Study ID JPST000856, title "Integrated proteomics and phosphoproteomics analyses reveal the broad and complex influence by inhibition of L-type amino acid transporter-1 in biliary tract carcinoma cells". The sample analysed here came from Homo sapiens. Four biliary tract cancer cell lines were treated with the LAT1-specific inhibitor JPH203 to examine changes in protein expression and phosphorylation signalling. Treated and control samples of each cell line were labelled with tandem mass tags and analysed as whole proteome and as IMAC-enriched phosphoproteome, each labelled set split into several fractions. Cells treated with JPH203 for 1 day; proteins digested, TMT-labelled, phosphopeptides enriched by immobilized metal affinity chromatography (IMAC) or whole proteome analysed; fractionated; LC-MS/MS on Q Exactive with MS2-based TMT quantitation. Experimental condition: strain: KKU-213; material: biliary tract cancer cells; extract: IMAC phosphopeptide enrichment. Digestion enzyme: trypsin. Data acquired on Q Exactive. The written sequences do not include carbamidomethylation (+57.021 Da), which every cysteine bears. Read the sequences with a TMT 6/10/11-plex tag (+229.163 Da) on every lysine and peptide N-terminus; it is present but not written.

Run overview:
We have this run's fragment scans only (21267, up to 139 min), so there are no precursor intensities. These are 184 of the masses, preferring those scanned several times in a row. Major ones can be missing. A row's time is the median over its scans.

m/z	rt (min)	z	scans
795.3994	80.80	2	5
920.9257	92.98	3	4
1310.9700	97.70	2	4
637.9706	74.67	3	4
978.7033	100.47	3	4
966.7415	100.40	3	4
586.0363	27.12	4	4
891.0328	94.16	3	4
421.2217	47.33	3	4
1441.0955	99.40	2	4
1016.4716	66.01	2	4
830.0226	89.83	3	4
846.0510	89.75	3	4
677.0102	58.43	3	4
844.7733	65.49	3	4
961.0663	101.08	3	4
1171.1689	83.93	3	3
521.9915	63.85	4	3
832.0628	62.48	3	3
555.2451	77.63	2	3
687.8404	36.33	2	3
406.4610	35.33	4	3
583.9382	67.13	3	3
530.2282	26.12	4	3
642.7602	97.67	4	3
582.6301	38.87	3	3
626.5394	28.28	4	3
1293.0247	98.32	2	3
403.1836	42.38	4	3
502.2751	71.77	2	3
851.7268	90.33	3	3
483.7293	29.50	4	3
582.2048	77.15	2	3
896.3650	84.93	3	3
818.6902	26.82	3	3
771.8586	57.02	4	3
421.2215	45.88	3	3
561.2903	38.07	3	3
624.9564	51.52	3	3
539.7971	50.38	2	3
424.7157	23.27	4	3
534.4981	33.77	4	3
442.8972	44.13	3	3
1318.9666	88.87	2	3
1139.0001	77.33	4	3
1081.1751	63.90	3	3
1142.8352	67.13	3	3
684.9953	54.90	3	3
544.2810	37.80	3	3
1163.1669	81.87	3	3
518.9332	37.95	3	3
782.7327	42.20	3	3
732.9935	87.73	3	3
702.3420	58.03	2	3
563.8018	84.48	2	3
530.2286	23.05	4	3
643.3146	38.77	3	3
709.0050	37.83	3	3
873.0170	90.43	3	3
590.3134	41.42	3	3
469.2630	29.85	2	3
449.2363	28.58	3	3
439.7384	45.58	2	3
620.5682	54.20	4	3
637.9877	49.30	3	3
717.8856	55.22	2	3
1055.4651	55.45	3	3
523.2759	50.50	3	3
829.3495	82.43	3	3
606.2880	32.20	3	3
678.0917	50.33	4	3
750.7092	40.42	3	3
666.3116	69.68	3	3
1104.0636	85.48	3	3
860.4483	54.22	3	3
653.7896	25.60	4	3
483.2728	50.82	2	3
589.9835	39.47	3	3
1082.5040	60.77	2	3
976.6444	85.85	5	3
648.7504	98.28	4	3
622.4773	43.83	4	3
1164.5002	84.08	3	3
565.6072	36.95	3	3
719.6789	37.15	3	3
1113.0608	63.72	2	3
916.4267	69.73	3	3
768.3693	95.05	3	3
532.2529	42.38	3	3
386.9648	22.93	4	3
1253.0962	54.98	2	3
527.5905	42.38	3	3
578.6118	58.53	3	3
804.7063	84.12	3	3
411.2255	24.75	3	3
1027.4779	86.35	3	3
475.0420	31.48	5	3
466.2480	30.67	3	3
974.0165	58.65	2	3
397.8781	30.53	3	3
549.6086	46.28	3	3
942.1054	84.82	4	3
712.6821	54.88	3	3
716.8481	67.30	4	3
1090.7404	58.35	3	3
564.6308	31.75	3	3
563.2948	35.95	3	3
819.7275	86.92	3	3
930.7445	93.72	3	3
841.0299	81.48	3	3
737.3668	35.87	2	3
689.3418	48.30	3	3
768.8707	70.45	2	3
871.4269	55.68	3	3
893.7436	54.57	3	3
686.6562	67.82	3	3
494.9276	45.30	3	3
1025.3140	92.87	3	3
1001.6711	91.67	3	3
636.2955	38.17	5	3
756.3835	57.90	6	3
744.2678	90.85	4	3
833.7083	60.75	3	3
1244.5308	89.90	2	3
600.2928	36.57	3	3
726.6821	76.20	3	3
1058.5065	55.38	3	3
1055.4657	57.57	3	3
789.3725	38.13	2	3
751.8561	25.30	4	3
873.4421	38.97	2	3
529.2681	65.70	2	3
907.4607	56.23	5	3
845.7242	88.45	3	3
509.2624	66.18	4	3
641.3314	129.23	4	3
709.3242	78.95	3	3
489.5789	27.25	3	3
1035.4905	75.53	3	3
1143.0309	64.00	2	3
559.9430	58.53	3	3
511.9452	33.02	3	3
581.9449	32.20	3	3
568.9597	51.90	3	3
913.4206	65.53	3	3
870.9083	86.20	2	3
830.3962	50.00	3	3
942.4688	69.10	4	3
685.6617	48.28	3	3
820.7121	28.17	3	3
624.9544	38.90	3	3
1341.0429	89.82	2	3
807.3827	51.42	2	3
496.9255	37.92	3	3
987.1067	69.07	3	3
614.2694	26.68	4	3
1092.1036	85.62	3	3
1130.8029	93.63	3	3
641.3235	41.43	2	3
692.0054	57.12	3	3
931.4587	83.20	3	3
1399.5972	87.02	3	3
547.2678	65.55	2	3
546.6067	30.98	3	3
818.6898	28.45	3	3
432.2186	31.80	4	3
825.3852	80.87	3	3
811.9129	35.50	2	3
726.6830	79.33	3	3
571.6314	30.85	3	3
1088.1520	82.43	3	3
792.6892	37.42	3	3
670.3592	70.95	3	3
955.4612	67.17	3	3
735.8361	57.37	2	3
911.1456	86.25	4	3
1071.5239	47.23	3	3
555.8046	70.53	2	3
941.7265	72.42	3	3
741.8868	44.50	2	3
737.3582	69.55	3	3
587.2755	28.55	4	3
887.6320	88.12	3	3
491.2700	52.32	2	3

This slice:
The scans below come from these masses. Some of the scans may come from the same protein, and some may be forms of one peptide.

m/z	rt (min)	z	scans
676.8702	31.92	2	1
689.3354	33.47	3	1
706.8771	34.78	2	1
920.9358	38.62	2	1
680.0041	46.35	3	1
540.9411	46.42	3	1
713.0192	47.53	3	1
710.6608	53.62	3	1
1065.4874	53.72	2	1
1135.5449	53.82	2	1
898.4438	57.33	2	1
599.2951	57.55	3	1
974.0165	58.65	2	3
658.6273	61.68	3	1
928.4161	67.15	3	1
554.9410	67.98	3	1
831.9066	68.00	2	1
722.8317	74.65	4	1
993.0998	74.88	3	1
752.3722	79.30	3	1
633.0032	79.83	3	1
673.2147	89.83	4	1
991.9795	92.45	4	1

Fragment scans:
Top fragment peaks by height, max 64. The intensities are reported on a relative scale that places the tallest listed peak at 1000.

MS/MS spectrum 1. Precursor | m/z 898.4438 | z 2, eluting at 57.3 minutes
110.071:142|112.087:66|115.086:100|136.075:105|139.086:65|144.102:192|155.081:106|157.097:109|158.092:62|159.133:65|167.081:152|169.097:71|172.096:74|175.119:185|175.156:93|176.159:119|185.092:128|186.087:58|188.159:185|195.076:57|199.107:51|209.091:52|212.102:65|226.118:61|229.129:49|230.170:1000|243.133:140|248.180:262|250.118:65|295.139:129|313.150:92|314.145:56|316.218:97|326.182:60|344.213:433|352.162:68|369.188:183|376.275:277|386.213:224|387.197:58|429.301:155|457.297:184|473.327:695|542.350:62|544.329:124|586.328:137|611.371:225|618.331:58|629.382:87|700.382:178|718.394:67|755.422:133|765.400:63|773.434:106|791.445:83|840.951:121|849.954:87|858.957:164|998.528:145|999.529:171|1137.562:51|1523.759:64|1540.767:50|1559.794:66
ID: NISSS(ph)PSVESLPGGR 70%; alternatively NISS(ph)SPSVESLPGGR 20%
The doubt is over which residue is modified.
From: TBC1 domain family member 5 (TBC1D5, Q92609)
Fragment matches, taking the likeliest candidate: 175.12: y1; 386.21: y4; 586.33: y6; 998.53: y10; 344.21: b1; 457.30: b2; 544.33: b3; 158.09: y1-NH3; 369.19: y4-NH3; 700.38: b5-H3PO4; 316.22: a1; 429.30: a2; 212.10: int. PGG; 112.09: immonium R-NH3; 230.17: intact tag; 999.53: y10 isotope

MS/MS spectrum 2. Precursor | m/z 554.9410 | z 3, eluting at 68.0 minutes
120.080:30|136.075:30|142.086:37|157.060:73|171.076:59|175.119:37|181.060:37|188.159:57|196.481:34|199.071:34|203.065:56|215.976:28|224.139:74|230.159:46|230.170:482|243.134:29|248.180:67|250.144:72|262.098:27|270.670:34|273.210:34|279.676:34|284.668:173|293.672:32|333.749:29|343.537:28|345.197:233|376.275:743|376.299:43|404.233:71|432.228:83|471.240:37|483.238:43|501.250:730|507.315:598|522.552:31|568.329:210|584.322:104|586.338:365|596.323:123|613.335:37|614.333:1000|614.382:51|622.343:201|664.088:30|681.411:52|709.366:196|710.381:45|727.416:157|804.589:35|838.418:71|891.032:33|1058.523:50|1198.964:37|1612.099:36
ID: DSS(ph)LLESDMK 99%
From: Nuclear valosin-containing protein-like (NVL, O15381)
Fragment matches: 376.28: y1; 507.32: y2; 622.34: y3; 838.42: y5; 345.20: b1; 432.23: b2; 501.25: b3-H3PO4; 614.33: b4-H3PO4; 727.42: b5-H3PO4; 1058.52: b8-H3PO4; 404.23: a2; 203.07: int. SD; 243.13: int. LE; 230.17: intact tag

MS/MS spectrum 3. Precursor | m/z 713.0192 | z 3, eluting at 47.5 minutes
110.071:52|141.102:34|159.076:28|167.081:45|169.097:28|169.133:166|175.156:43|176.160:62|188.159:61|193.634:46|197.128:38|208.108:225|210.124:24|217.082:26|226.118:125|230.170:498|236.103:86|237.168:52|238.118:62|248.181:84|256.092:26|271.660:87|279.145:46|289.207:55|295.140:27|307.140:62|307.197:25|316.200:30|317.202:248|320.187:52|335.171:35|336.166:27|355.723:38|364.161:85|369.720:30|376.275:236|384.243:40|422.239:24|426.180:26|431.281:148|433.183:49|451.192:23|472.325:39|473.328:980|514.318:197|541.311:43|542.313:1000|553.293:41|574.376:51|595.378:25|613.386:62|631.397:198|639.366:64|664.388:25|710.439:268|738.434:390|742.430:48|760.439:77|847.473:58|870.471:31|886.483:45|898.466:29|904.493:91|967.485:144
ID: SPQPVCS(ph)PAGSEGTPK 99%
From: Nipped-B-like protein (NIPBL, Q6KC79)
Fragment matches: 376.28: y1; 473.33: y2; 237.17: y2++; 574.38: y3; 631.40: y4; 316.20: y4++; 760.44: y5; 847.47: y6; 904.49: y7; 317.20: b1; 542.31: b3; 639.37: b4; 738.43: b5; 898.47: b6; 613.39: y4-H2O; 307.20: y4-H2O++; 742.43: y5-H2O; 886.48: y7-H2O; 967.49: b7-H3PO4; 289.21: a1; 514.32: a3; 710.44: a5; 870.47: a6; 141.10: int. PA-CO; 159.08: int. GT; 169.10: int. PA; 169.13: int. PV-CO; 197.13: int. PV; 217.08: int. SE; 226.12: int. PQ; 422.24: int. PQPV; 230.17: intact tag

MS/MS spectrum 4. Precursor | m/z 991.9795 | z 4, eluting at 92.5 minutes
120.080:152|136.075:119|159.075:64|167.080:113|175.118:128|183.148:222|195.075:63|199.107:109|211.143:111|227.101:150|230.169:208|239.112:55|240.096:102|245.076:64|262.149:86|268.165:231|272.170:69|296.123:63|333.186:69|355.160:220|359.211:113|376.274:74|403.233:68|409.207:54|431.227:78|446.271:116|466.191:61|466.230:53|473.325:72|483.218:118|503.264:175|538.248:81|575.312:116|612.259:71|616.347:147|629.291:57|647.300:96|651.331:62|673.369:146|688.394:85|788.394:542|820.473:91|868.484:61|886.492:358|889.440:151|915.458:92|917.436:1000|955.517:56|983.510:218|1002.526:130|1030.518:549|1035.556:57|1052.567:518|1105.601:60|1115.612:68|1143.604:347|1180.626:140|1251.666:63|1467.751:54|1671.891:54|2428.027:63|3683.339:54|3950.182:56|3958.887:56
ID: EGSLGDELLPLGYSEPEQQEGASAGAPS(ph)PTLELASR 99%
From: BTB/POZ domain-containing protein KCTD12 (KCTD12, Q96CX2)
Fragment matches: 175.12: y1; 262.15: y2; 333.19: y3; 446.27: y4; 575.31: y5; 688.39: y6; 886.49: y8; 359.21: b1; 503.26: b3; 616.35: b4; 673.37: b5; 788.39: b6; 917.44: b7; 1030.52: b8; 1143.60: b9; 868.48: y8-H2O; 955.52: y9-H3PO4; 1052.57: y10-H3PO4; 1180.63: y12-H3PO4; 1251.67: y13-H3PO4; 889.44: a7; 1002.53: a8; 1115.61: a9; 159.08: int. AS; 183.15: int. LP-CO; 199.11: int. PT; 211.14: int. LP; 227.10: int. EP; 245.08: int. DE; 268.17: int. PLG; 355.16: int. PEQ; 431.23: int. PLGY; 483.22: int. PEQQ; 612.26: int. PEQQE; 647.30: int. PLGYSE; 136.08: immonium Y; 230.17: intact tag

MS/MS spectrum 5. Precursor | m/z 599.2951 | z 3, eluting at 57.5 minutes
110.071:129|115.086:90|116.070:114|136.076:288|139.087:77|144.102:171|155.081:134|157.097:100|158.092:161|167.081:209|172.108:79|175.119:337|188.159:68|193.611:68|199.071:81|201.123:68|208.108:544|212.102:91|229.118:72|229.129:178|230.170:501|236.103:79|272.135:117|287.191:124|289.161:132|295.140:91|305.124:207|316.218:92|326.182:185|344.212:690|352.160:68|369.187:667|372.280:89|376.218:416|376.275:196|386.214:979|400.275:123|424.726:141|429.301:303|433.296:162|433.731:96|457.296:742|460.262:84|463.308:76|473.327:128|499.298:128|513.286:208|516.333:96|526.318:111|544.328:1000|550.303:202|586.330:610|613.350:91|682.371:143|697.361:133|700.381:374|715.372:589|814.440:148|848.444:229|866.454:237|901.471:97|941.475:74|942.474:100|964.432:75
ID: NISSS(ph)PSVESLPGGR 70%; alternatively NISS(ph)SPSVESLPGGR 30%
The doubt is over which residue is modified.
From: TBC1 domain family member 5 (TBC1D5, Q92609)
Fragment matches, taking the likeliest candidate: 175.12: y1; 289.16: y3; 386.21: y4; 193.61: y4++; 499.30: y5; 586.33: y6; 715.37: y7; 814.44: y8; 901.47: y9; 344.21: b1; 457.30: b2; 544.33: b3; 158.09: y1-NH3; 272.14: y3-NH3; 369.19: y4-NH3; 697.36: y7-H2O; 526.32: b3-H2O; 613.35: b4-H2O; 700.38: b5-H3PO4; 964.43: b7-H2O; 316.22: a1; 429.30: a2; 516.33: a3; 155.08: int. PG; 201.12: int. IS; 212.10: int. PGG; 229.12: int. VE; 230.17: intact tag

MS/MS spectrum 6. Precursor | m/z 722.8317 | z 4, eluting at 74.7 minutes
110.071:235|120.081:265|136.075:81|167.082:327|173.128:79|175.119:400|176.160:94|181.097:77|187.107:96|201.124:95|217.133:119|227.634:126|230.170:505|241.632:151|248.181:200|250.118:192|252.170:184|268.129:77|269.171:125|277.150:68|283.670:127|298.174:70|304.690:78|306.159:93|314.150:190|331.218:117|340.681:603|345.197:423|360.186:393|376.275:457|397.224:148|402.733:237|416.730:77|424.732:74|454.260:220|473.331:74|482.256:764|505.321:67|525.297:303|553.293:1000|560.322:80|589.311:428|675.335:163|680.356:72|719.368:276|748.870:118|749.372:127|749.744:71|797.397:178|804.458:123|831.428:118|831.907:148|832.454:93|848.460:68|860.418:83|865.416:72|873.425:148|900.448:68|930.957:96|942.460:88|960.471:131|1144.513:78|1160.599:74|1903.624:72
ID: DHAPS(ph)IPTS(ph)PFGDSLESSTELRR 95%
From: Microtubule cross-linking factor 1 (MTCL1, Q9Y4B5)
Fragment matches: 175.12: y1; 331.22: y2; 848.46: y7; 424.73: y7++; 589.31: y10++; 675.34: y12++; 748.87: y13++; 797.40: y14++; 345.20: b1; 482.26: b2; 241.63: b2++; 553.29: b3; 277.15: b3++; 831.43: y7-NH3; 960.47: y8-NH3; 1160.60: y10-NH3; 831.91: y15-H3PO4++; 930.96: y17-H3PO4++; 719.37: b5-H3PO4; 360.19: b5-H3PO4++; 832.45: b6-H3PO4; 416.73: b6-H3PO4++; 454.26: a2; 525.30: a3; 173.13: int. SL-CO; 201.12: int. SL; 110.07: immonium H; 120.08: immonium F; 230.17: intact tag; 749.37: y13++ isotope

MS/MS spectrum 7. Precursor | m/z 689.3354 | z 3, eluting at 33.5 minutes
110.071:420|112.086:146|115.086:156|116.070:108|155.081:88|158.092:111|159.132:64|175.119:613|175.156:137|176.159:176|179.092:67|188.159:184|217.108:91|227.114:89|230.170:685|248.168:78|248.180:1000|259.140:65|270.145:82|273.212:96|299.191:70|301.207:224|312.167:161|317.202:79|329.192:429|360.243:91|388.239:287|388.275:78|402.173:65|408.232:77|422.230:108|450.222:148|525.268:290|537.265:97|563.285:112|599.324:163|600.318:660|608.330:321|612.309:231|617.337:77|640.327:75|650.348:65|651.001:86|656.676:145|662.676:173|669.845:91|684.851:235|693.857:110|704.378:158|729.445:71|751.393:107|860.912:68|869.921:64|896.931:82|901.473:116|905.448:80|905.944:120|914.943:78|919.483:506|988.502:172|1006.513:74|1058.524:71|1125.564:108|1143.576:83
ID: ASPDSRHS(ph)PATISSSTR 90%; alternatively ASPDS(ph)RHSPATISSSTR 5%
The doubt is over which residue is modified.
From: T-box transcription factor TBX3 (TBX3, O15119)
Fragment matches, taking the likeliest candidate: 175.12: y1; 537.27: y5; 650.35: y6; 751.39: y7; 919.48: y9; 301.21: b1; 388.24: b2; 600.32: b4; 422.23: b6++; 158.09: y1-NH3; 259.14: y2-NH3; 217.11: y4-NH3++; 901.47: y9-H2O; 988.50: y10-H3PO4; 1125.56: y11-H3PO4; 563.29: y11-H3PO4++; 684.85: y13-H3PO4++; 525.27: b8-H3PO4++; 273.21: a1; 360.24: a2; 656.68: prec-H3PO4+++; 270.15: int. PAT; 110.07: immonium H; 112.09: immonium R-NH3; 230.17: intact tag

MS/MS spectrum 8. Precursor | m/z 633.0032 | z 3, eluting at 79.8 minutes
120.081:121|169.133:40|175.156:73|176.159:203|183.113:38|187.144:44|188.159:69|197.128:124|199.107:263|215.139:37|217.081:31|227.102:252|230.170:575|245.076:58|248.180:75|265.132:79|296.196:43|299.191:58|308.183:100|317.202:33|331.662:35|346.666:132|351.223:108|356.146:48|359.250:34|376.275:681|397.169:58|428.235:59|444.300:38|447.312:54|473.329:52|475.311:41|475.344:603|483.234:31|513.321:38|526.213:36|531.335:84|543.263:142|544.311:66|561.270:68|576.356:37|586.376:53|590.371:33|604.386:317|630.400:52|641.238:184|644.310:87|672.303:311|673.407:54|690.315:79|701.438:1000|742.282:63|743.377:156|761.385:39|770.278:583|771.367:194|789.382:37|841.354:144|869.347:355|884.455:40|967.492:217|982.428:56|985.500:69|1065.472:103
ID: S(ph)EDEVLTIPEVK 99%
From: Cation-independent mannose-6-phosphate receptor (IGF2R, P11717)
Fragment matches: 376.28: y1; 475.34: y2; 604.39: y3; 701.44: y4; 351.22: y4++; 397.17: b1; 526.21: b2; 641.24: b3; 770.28: b4; 869.35: b5; 982.43: b6; 359.25: y1-NH3; 586.38: y3-H2O; 428.24: b2-H3PO4; 543.26: b3-H3PO4; 672.30: b4-H3PO4; 771.37: b5-H3PO4; 884.46: b6-H3PO4; 985.50: b7-H3PO4; 1065.47: b7-H2O; 742.28: a4; 841.35: a5; 187.14: int. LT-CO; 197.13: int. LT-H2O; 199.11: int. PE-CO; 215.14: int. LT; 217.08: int. ED-CO; 227.10: int. PE; 245.08: int. ED; 230.17: intact tag

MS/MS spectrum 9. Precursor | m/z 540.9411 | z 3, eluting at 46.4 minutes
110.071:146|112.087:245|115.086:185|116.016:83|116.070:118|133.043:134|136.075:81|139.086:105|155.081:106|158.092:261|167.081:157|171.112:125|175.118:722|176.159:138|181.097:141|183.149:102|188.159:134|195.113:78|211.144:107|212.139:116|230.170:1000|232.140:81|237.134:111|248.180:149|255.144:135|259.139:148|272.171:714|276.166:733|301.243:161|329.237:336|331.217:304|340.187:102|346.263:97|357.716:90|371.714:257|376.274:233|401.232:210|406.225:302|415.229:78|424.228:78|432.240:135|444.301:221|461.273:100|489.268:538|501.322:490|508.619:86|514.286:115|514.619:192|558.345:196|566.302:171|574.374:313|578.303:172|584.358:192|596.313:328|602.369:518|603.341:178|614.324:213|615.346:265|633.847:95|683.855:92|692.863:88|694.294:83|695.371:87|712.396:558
ID: VCPRS(ph)PPLETR 99%
From: Transcription regulator protein BACH2 (BACH2, Q9BYV9)
Fragment matches: 175.12: y1; 276.17: y2; 615.35: y5; 712.40: y6; 329.24: b1; 489.27: b2; 371.71: b4++; 158.09: y1-NH3; 259.14: y2-NH3; 695.37: y6-NH3; 406.23: b5-H3PO4++; 301.24: a1; 461.27: a2; 340.19: int. PLE; 112.09: immonium R-NH3; 133.04: immonium C(cam); 230.17: intact tag

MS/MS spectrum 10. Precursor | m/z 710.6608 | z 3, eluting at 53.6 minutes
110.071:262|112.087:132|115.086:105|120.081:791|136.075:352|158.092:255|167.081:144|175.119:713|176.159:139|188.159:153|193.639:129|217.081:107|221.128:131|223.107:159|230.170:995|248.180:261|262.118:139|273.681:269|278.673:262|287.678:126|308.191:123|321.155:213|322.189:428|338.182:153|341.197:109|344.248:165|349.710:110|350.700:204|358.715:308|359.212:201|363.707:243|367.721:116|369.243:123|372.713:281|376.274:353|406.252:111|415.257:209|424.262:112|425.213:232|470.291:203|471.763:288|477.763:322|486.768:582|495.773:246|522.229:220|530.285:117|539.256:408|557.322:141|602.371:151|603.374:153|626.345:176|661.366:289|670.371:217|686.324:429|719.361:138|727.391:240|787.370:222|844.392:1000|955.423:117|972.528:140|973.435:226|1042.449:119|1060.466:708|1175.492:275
ID: RTSS(ph)TLDSEGTFNSYR 70%; alternatively RTS(ph)STLDSEGTFNSYR 25%
The doubt is over which residue is modified.
From: TBC1 domain family member 5 (TBC1D5, Q92609)
Fragment matches, taking the likeliest candidate: 175.12: y1; 338.18: y2; 425.21: y3; 539.26: y4; 686.32: y5; 787.37: y6; 844.39: y7; 973.44: y8; 1060.47: y9; 1175.49: y10; 193.64: b1++; 287.68: b3++; 158.09: y1-NH3; 321.16: y2-NH3; 522.23: y4-NH3; 955.42: y8-H2O; 1042.45: y9-H2O; 470.29: b2-NH3; 557.32: b3-NH3; 278.67: b3-H2O++; 322.19: b4-H3PO4++; 372.71: b5-H3PO4++; 972.53: b7-H3PO4; 486.77: b7-H3PO4++; 530.29: b8-H3PO4++; 217.08: int. SE; 262.12: int. FN; 112.09: immonium R-NH3; 120.08: immonium F; 136.08: immonium Y; 230.17: intact tag

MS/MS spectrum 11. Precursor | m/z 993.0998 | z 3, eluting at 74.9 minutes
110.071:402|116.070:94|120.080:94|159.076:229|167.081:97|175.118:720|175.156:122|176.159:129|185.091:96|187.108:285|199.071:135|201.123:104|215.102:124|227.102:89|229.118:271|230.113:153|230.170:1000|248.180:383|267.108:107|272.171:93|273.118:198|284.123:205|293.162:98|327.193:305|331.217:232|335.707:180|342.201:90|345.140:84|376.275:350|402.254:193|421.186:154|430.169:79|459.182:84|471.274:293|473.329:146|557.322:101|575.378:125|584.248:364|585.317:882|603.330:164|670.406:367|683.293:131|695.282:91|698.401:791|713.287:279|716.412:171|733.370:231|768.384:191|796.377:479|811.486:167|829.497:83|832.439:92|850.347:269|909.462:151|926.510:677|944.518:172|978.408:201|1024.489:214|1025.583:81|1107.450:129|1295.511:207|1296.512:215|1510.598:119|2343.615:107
ID: TAS(ph)NIIDVSAADSQGMEQHEYMDR 99%
From: Ragulator complex protein LAMTOR1 (LAMTOR1, Q6IAA8)
Fragment matches: 175.12: y1; 421.19: y3; 584.25: y4; 713.29: y5; 850.35: y6; 978.41: y7; 1107.45: y8; 1295.51: y10; 1510.60: y12; 331.22: b1; 402.25: b2; 683.29: b4; 796.38: b5; 909.46: b6; 1024.49: b7; 273.12: y2-NH3; 695.28: y5-H2O; 471.27: b3-H3PO4; 585.32: b4-H3PO4; 698.40: b5-H3PO4; 811.49: b6-H3PO4; 926.51: b7-H3PO4; 1025.58: b8-H3PO4; 768.38: a5; 159.08: int. SA; 187.11: int. VS; 201.12: int. ID-CO; 215.10: int. DV; 229.12: int. ID; 230.11: int. SAA; 267.11: int. HE; 342.20: int. IID; 345.14: int. SAAD; 430.17: int. HEY; 110.07: immonium H; 230.17: intact tag; 1296.51: y10 isotope

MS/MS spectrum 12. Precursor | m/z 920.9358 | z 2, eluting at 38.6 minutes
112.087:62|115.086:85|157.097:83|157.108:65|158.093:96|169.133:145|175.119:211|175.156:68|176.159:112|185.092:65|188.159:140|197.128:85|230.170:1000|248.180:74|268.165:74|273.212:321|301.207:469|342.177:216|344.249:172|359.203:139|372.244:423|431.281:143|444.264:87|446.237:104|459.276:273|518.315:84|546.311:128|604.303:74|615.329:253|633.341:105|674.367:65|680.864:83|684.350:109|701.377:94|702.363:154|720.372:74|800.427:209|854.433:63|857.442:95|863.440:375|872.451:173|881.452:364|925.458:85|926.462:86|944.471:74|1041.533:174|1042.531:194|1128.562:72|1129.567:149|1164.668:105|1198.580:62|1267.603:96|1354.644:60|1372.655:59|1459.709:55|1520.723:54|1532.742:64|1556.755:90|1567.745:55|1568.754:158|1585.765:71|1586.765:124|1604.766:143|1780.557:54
ID: AASSSS(ph)PGSPVASSPSR 65%; alternatively AASSS(ph)SPGSPVASSPSR 20%; alternatively AASSSSPGS(ph)PVASSPSR 15%
The doubt is over which residue is modified.
From: Golgi-specific brefeldin A-resistance guanine nucleotide exchange factor 1 (GBF1, Q92538)
Fragment matches, taking the likeliest candidate: 175.12: y1; 359.20: y3; 446.24: y4; 604.30: y6; 800.43: y8; 944.47: y10; 1041.53: y11; 301.21: b1; 372.24: b2; 459.28: b3; 546.31: b4; 633.34: b5; 157.11: y1-H2O; 158.09: y1-NH3; 342.18: y3-NH3; 926.46: y10-H2O; 615.33: b5-H2O; 702.36: b6-H3PO4; 273.21: a1; 344.25: a2; 431.28: a3; 518.32: a4; 157.10: int. SP-CO; 169.13: int. PV-CO; 185.09: int. SP; 197.13: int. PV; 268.17: int. PVA; 112.09: immonium R-NH3; 230.17: intact tag; 1042.53: y11 isotope

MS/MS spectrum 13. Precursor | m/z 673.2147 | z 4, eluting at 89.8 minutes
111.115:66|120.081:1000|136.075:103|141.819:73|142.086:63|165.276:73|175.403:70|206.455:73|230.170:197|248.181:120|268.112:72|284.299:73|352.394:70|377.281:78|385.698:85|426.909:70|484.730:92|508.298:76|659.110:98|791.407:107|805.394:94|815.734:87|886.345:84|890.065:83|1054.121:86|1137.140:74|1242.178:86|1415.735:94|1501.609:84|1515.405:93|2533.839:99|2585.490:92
ID: no peptide assigned

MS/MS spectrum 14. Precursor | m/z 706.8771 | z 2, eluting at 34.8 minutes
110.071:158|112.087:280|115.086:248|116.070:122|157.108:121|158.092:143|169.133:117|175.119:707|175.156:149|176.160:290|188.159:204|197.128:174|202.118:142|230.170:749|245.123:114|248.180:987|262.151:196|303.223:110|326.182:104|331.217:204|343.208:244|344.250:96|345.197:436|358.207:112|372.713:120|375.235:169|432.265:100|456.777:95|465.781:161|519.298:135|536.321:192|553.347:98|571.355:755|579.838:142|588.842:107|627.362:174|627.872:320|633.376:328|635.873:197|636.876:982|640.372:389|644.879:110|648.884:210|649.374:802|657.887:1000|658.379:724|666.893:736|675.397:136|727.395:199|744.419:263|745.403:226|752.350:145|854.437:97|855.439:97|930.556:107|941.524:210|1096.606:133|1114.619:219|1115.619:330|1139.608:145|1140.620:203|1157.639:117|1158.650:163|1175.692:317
ID: TTSRS(ph)PVLSR 99%
From: Mitogen-activated protein kinase kinase kinase kinase 4 (MAP4K4, O95819)
Fragment matches: 175.12: y1; 262.15: y2; 375.24: y3; 571.36: y5; 331.22: b1; 432.27: b2; 519.30: b3; 675.40: b4; 157.11: y1-H2O; 158.09: y1-NH3; 245.12: y2-NH3; 358.21: y3-NH3; 553.35: y5-H2O; 640.37: y6-H3PO4; 744.42: b5-H3PO4; 372.71: b5-H3PO4++; 303.22: a1; 657.89: prec-H3PO4++; 112.09: immonium R-NH3; 230.17: intact tag

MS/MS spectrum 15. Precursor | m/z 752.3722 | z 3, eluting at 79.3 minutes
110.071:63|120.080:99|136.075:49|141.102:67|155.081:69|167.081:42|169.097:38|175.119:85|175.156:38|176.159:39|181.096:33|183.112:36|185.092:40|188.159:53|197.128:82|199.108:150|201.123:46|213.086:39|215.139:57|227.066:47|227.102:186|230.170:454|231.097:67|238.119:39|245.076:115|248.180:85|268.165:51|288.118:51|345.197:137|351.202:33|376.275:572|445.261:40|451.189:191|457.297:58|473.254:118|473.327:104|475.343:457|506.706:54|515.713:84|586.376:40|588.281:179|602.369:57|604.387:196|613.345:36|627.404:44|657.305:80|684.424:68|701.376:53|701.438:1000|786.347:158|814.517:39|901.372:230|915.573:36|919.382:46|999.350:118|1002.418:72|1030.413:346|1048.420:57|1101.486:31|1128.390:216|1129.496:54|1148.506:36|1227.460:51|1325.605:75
Compared with scan 8, the neutral mass is about 358.11 Da heavier. Recurring here: that scan's y1, y2, y3 and y4. Moved by the same mass: that scan's b3 to 999.35 (b6 here), b4 to 1128.39 (b7 here), b5 to 1227.46 (b8 here).
ID: DQDS(ph)EDEVLTIPEVK 99%
From: Cation-independent mannose-6-phosphate receptor (IGF2R, P11717)
Fragment matches: 376.28: y1; 475.34: y2; 604.39: y3; 701.44: y4; 814.52: y5; 915.57: y6; 345.20: b1; 473.25: b2; 588.28: b3; 999.35: b6; 1128.39: b7; 1227.46: b8; 586.38: y3-H2O; 657.31: b4-H3PO4; 786.35: b5-H3PO4; 901.37: b6-H3PO4; 1030.41: b7-H3PO4; 445.26: a2; 197.13: int. LT-H2O; 199.11: int. PE-CO; 215.14: int. LT; 227.07: int. ED-H2O; 227.10: int. PE; 245.08: int. ED; 230.17: intact tag

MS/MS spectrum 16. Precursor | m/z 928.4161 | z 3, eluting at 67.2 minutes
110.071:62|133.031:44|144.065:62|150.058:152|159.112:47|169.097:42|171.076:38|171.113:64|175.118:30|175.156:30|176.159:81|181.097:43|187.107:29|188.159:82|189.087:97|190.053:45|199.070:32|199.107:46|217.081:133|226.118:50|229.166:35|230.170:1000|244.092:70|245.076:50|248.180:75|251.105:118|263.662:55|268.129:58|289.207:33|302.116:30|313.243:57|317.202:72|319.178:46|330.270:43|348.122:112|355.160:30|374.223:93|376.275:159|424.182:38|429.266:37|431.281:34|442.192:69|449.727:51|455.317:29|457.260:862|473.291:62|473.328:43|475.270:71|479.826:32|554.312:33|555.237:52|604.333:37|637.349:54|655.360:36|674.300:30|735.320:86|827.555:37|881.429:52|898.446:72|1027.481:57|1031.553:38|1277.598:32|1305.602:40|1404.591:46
ID: SGT(ph)PTQDEMMDKPTSSSVDTM 80%
From: Regulation of nuclear pre-mRNA domain-containing protein 2 (RPRD2, Q5VT52), if the peptide is right
Fragment matches: 150.06: y1; 251.11: y2; 317.20: b1; 374.22: b2; 555.24: b3; 348.12: y3-H2O; 457.26: b3-H3PO4; 554.31: b4-H3PO4; 655.36: b5-H3PO4; 735.32: b5-H2O; 898.45: b7-H3PO4; 1027.48: b8-H3PO4; 1404.59: b11-H3PO4; 881.43: b12-H3PO4++; 289.21: a1; 442.19: int. PTQD; 604.33: int. MDK; 230.17: intact tag

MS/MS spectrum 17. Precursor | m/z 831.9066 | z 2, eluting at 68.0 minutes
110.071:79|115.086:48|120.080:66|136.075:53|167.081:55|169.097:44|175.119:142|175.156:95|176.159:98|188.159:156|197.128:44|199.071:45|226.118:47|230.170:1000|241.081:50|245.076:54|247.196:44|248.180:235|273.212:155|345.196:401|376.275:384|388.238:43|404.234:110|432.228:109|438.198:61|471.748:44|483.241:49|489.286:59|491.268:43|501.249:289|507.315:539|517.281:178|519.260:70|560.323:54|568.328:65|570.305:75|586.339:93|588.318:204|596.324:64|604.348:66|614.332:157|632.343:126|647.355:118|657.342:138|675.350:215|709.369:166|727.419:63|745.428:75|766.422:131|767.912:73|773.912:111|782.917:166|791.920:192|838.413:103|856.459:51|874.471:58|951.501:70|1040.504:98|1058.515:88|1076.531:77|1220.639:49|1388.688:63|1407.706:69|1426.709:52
Same neutral mass as scan 2, at another charge and at about the same time. Recurring here: that scan's b1, b2, y1, y2 and y5.
ID: DSS(ph)LLESDMK 80%; alternatively DSSLLES(ph)DMK 15%
The doubt is over which residue is modified.
From: Nuclear valosin-containing protein-like (NVL, O15381)
Fragment matches, taking the likeliest candidate: 376.28: y1; 507.32: y2; 709.37: y4; 838.41: y5; 951.50: y6; 345.20: b1; 432.23: b2; 1220.64: y9-H3PO4; 501.25: b3-H3PO4; 614.33: b4-H3PO4; 727.42: b5-H3PO4; 856.46: b6-H3PO4; 1058.52: b8-H3PO4; 404.23: a2; 782.92: prec-H3PO4++; 230.17: intact tag

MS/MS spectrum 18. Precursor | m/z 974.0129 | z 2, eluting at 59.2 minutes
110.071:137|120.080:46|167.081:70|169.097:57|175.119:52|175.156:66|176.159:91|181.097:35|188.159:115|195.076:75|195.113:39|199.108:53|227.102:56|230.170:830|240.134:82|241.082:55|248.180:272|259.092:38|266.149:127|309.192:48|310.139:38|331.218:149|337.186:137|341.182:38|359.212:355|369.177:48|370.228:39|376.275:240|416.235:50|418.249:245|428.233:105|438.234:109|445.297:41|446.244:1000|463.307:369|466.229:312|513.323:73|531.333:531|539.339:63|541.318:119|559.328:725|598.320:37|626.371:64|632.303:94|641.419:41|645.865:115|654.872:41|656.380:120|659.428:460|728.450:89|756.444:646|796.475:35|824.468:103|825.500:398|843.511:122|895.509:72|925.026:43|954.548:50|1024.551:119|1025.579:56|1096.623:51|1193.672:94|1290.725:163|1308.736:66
ID: ESLPPAAEPS(ph)PVSK 99%
From: p21-activated protein kinase-interacting protein 1 (PAK1IP1, Q9NWT1)
Fragment matches: 376.28: y1; 463.31: y2; 659.43: y4; 359.21: b1; 446.24: b2; 559.33: b3; 656.38: b4; 824.47: b6; 895.51: b7; 1024.55: b8; 445.30: y2-H2O; 641.42: y4-H2O; 728.45: y5-H3PO4; 825.50: y6-H3PO4; 954.55: y7-H3PO4; 1025.58: y8-H3PO4; 1096.62: y9-H3PO4; 1193.67: y10-H3PO4; 1290.73: y11-H3PO4; 645.87: y11-H3PO4++; 428.23: b2-H2O; 541.32: b3-H2O; 331.22: a1; 418.25: a2; 531.33: a3; 796.48: a6; 925.03: prec-H3PO4++; 169.10: int. PA; 195.11: int. PP; 199.11: int. EP-CO; 227.10: int. EP; 240.13: int. PAA; 266.15: int. PPA; 337.19: int. PPAA; 369.18: int. PAAE; 466.23: int. PPAAE; 230.17: intact tag

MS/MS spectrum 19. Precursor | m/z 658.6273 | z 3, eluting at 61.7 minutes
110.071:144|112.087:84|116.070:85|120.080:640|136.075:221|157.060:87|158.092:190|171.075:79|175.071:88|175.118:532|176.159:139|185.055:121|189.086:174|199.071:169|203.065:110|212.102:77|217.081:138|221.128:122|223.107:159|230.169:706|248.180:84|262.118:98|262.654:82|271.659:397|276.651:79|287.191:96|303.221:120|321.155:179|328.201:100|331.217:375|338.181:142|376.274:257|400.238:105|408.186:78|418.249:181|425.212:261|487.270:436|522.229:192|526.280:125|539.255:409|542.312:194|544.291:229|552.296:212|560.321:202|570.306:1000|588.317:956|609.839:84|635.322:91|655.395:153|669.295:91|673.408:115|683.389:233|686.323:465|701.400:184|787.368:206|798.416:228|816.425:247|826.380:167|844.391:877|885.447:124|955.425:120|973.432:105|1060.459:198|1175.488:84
ID: TSS(ph)TLDSEGTFNSYR 75%; alternatively TSST(ph)LDSEGTFNSYR 25%
The doubt is over which residue is modified.
From: TBC1 domain family member 5 (TBC1D5, Q92609)
Fragment matches, taking the likeliest candidate: 175.12: y1; 338.18: y2; 425.21: y3; 539.26: y4; 686.32: y5; 787.37: y6; 844.39: y7; 973.43: y8; 1060.46: y9; 1175.49: y10; 331.22: b1; 418.25: b2; 158.09: y1-NH3; 321.16: y2-NH3; 408.19: y3-NH3; 522.23: y4-NH3; 669.30: y5-NH3; 826.38: y7-H2O; 955.43: y8-H2O; 400.24: b2-H2O; 487.27: b3-H3PO4; 588.32: b4-H3PO4; 701.40: b5-H3PO4; 816.43: b6-H3PO4; 303.22: a1; 175.07: int. DS-CO; 185.06: int. DS-H2O; 189.09: int. SE-CO; 199.07: int. SE-H2O; 203.07: int. DS; 217.08: int. SE; 262.12: int. FN; 112.09: immonium R-NH3; 120.08: immonium F; 136.08: immonium Y; 230.17: intact tag

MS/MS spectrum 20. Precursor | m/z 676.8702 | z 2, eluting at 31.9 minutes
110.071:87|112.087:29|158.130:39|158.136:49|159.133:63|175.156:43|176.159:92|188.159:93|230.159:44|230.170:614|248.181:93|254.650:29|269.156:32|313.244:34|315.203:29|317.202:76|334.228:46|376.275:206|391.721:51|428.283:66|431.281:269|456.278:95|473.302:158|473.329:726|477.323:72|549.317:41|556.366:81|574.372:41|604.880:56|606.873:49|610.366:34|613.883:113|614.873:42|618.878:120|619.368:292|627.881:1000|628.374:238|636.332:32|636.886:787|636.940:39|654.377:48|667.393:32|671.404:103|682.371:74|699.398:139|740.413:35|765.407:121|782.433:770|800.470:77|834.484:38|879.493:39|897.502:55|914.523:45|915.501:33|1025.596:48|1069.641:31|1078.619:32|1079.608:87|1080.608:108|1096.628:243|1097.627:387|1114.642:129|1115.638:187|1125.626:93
ID: SRPET(ph)PK 99%
From: Nipped-B-like protein (NIPBL, Q6KC79)
Fragment matches: 376.28: y1; 473.33: y2; 317.20: b1; 473.30: b2; 699.40: b4; 556.37: y3-H3PO4; 636.33: y3-H2O; 456.28: b2-NH3; 682.37: b4-NH3; 782.43: b5-H3PO4; 391.72: b5-H3PO4++; 879.49: b6-H3PO4; 671.40: a4; 627.88: prec-H3PO4++; 112.09: immonium R-NH3; 230.17: intact tag

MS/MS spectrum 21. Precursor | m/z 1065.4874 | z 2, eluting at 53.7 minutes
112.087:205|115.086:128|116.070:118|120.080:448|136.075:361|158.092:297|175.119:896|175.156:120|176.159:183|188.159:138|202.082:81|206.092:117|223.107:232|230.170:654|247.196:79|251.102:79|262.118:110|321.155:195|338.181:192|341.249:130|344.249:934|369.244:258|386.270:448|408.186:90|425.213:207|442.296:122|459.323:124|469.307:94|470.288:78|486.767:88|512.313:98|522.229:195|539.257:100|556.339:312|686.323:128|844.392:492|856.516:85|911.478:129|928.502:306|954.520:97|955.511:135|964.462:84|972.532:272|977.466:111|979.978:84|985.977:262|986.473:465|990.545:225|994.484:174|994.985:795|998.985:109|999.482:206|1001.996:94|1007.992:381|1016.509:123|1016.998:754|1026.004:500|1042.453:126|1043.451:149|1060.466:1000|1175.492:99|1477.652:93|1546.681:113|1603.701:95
ID: RTS(ph)STLDSEGTFNSYR 45%; alternatively RTSST(ph)LDSEGTFNSYR 20%; alternatively RT(ph)SSTLDSEGTFNSYR 15%; alternatively RTSS(ph)TLDSEGTFNSYR 15%
The doubt is over which residue is modified.
From: TBC1 domain family member 5 (TBC1D5, Q92609)
Fragment matches, taking the likeliest candidate: 175.12: y1; 338.18: y2; 425.21: y3; 539.26: y4; 686.32: y5; 844.39: y7; 1060.47: y9; 1175.49: y10; 386.27: b1; 158.09: y1-NH3; 321.16: y2-NH3; 408.19: y3-NH3; 522.23: y4-NH3; 1042.45: y9-H2O; 469.31: b2-H2O; 470.29: b2-NH3; 556.34: b3-H3PO4; 972.53: b7-H3PO4; 459.32: a2; 202.08: int. NS; 223.11: int. SY-CO; 251.10: int. SY; 262.12: int. FN; 112.09: immonium R-NH3; 120.08: immonium F; 136.08: immonium Y; 230.17: intact tag; 1043.45: y9-H2O isotope

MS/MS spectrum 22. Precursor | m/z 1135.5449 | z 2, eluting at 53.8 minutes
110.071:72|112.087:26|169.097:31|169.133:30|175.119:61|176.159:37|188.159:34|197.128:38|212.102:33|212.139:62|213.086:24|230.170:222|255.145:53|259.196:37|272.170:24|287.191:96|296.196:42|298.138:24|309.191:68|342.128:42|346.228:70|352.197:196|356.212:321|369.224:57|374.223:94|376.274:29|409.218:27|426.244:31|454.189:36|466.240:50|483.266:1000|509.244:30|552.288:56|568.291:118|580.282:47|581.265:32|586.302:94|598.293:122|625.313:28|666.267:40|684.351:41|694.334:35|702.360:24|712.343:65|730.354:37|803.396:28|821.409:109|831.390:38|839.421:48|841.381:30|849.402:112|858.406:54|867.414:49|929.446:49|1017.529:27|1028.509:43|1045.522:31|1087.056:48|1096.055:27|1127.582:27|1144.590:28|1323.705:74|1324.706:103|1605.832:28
ID: GSPDGSHPVVVAPY(ph)N(deam)GGPPR 85%; alternatively GS(ph)PDGSHPVVVAPYNGGPPR at M+1 5%
From: Krueppel-like factor 4 (KLF4, O43474)
Fragment matches, taking the likeliest candidate: 175.12: y1; 272.17: y2; 369.22: y3; 426.24: y4; 483.27: y5; 598.29: y6; 287.19: b1; 374.22: b2; 586.30: b4; 730.35: b6; 867.41: b7; 255.15: y2-NH3; 352.20: y3-NH3; 409.22: y4-NH3; 466.24: y5-NH3; 581.27: y6-NH3; 356.21: b2-H2O; 568.29: b4-H2O; 625.31: b5-H2O; 712.34: b6-H2O; 849.40: b7-H2O; 1045.52: b9-H2O; 1144.59: b10-H2O; 259.20: a1; 346.23: a2; 702.36: a6; 839.42: a7; 169.10: int. AP; 169.13: int. PV-CO; 197.13: int. PV; 212.10: int. GGP; 213.09: int. PD; 296.20: int. PVV; 110.07: immonium H; 112.09: immonium R-NH3; 230.17: intact tag

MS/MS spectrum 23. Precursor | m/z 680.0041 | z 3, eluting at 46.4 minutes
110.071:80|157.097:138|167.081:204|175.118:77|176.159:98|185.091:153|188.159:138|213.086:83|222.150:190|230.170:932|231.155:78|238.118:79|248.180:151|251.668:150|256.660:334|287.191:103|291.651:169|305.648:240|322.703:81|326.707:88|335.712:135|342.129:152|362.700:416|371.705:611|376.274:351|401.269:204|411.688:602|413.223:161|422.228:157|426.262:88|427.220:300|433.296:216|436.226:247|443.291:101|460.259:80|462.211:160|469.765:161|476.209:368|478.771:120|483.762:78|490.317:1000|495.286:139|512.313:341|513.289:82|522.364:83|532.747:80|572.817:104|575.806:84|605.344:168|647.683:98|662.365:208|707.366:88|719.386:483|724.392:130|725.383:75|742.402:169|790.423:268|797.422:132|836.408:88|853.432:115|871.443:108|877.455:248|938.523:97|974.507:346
ID: GRS(ph)PDELPSAGGDGGK 99%
From: Protein diaphanous homolog 1 (DIAPH1, O60610)
Fragment matches: 376.27: y1; 433.30: y2; 490.32: y3; 605.34: y4; 662.37: y5; 719.39: y6; 790.42: y7; 877.46: y8; 974.51: y9; 287.19: b1; 443.29: b2; 222.15: b2++; 305.65: b3++; 411.69: b5++; 476.21: b6++; 532.75: b7++; 426.26: b2-NH3; 512.31: b3-H3PO4; 256.66: b3-H3PO4++; 724.39: b5-H3PO4; 362.70: b5-H3PO4++; 853.43: b6-H3PO4; 427.22: b6-H3PO4++; 483.76: b7-H3PO4++; 575.81: b9-H3PO4++; 157.10: int. PS-CO; 167.08: int. PS-H2O; 185.09: int. PS; 213.09: int. PD; 342.13: int. PDE; 230.17: intact tag

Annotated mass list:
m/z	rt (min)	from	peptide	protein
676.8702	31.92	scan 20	SRPET(ph)PK	NIPBL
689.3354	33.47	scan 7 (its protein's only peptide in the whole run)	ASPDSRHS(ph)PATISSSTR (site uncertain)	TBX3 (rests on one peptide)
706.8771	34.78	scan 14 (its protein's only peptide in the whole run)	TTSRS(ph)PVLSR	MAP4K4 (rests on one peptide)
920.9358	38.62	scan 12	AASSSS(ph)PGSPVASSPSR (site uncertain)	GBF1
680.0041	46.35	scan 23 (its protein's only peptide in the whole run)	GRS(ph)PDELPSAGGDGGK	DIAPH1 (rests on one peptide)
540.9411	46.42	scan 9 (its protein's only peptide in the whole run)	VCPRS(ph)PPLETR	BACH2 (rests on one peptide)
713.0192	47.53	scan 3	SPQPVCS(ph)PAGSEGTPK	NIPBL
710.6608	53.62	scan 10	RTSS(ph)TLDSEGTFNSYR (site uncertain)	TBC1D5
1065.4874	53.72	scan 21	RTS(ph)STLDSEGTFNSYR (site uncertain)	TBC1D5
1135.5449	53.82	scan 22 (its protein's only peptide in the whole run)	GSPDGSHPVVVAPY(ph)N(deam)GGPPR (modification uncertain)	KLF4 (rests on one peptide)
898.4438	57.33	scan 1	NISSS(ph)PSVESLPGGR (site uncertain)	TBC1D5
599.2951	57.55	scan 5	NISSS(ph)PSVESLPGGR (site uncertain)	TBC1D5
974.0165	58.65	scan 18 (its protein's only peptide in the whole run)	ESLPPAAEPS(ph)PVSK	PAK1IP1 (rests on one peptide)
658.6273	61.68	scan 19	TSS(ph)TLDSEGTFNSYR (site uncertain)	TBC1D5
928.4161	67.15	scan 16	SGT(ph)PTQDEMMDKPTSSSVDTM (uncertain)	RPRD2, if the peptide is right
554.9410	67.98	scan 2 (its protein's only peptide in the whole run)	DSS(ph)LLESDMK	NVL (rests on one peptide)
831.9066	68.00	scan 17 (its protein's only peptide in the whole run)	DSS(ph)LLESDMK (site uncertain)	NVL (rests on one peptide)
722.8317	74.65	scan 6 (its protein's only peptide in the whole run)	DHAPS(ph)IPTS(ph)PFGDSLESSTELRR	MTCL1 (rests on one peptide)
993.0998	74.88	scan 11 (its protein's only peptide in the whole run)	TAS(ph)NIIDVSAADSQGMEQHEYMDR	LAMTOR1 (rests on one peptide)
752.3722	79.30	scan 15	DQDS(ph)EDEVLTIPEVK	IGF2R
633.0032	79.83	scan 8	S(ph)EDEVLTIPEVK	IGF2R
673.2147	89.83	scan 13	no label	-
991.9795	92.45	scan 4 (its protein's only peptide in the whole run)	EGSLGDELLPLGYSEPEQQEGASAGAPS(ph)PTLELASR	KCTD12 (rests on one peptide)

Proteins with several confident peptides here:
- Scans 1, 5, 10, 19 and 21: 3 peptides of TBC1 domain family member 5 (TBC1D5, Q92609). These scans cover residues 41-56 and 535-549 of its 795 residues.
- Scans 3 and 20: 2 peptides of Nipped-B-like protein (NIPBL, Q6KC79). These scans cover residues 274-289 and 698-704 of its 2804 residues.
- Scans 8 and 15: 2 peptides of Cation-independent mannose-6-phosphate receptor (IGF2R, P11717). These scans cover residues 2406-2420 of its 2491 residues.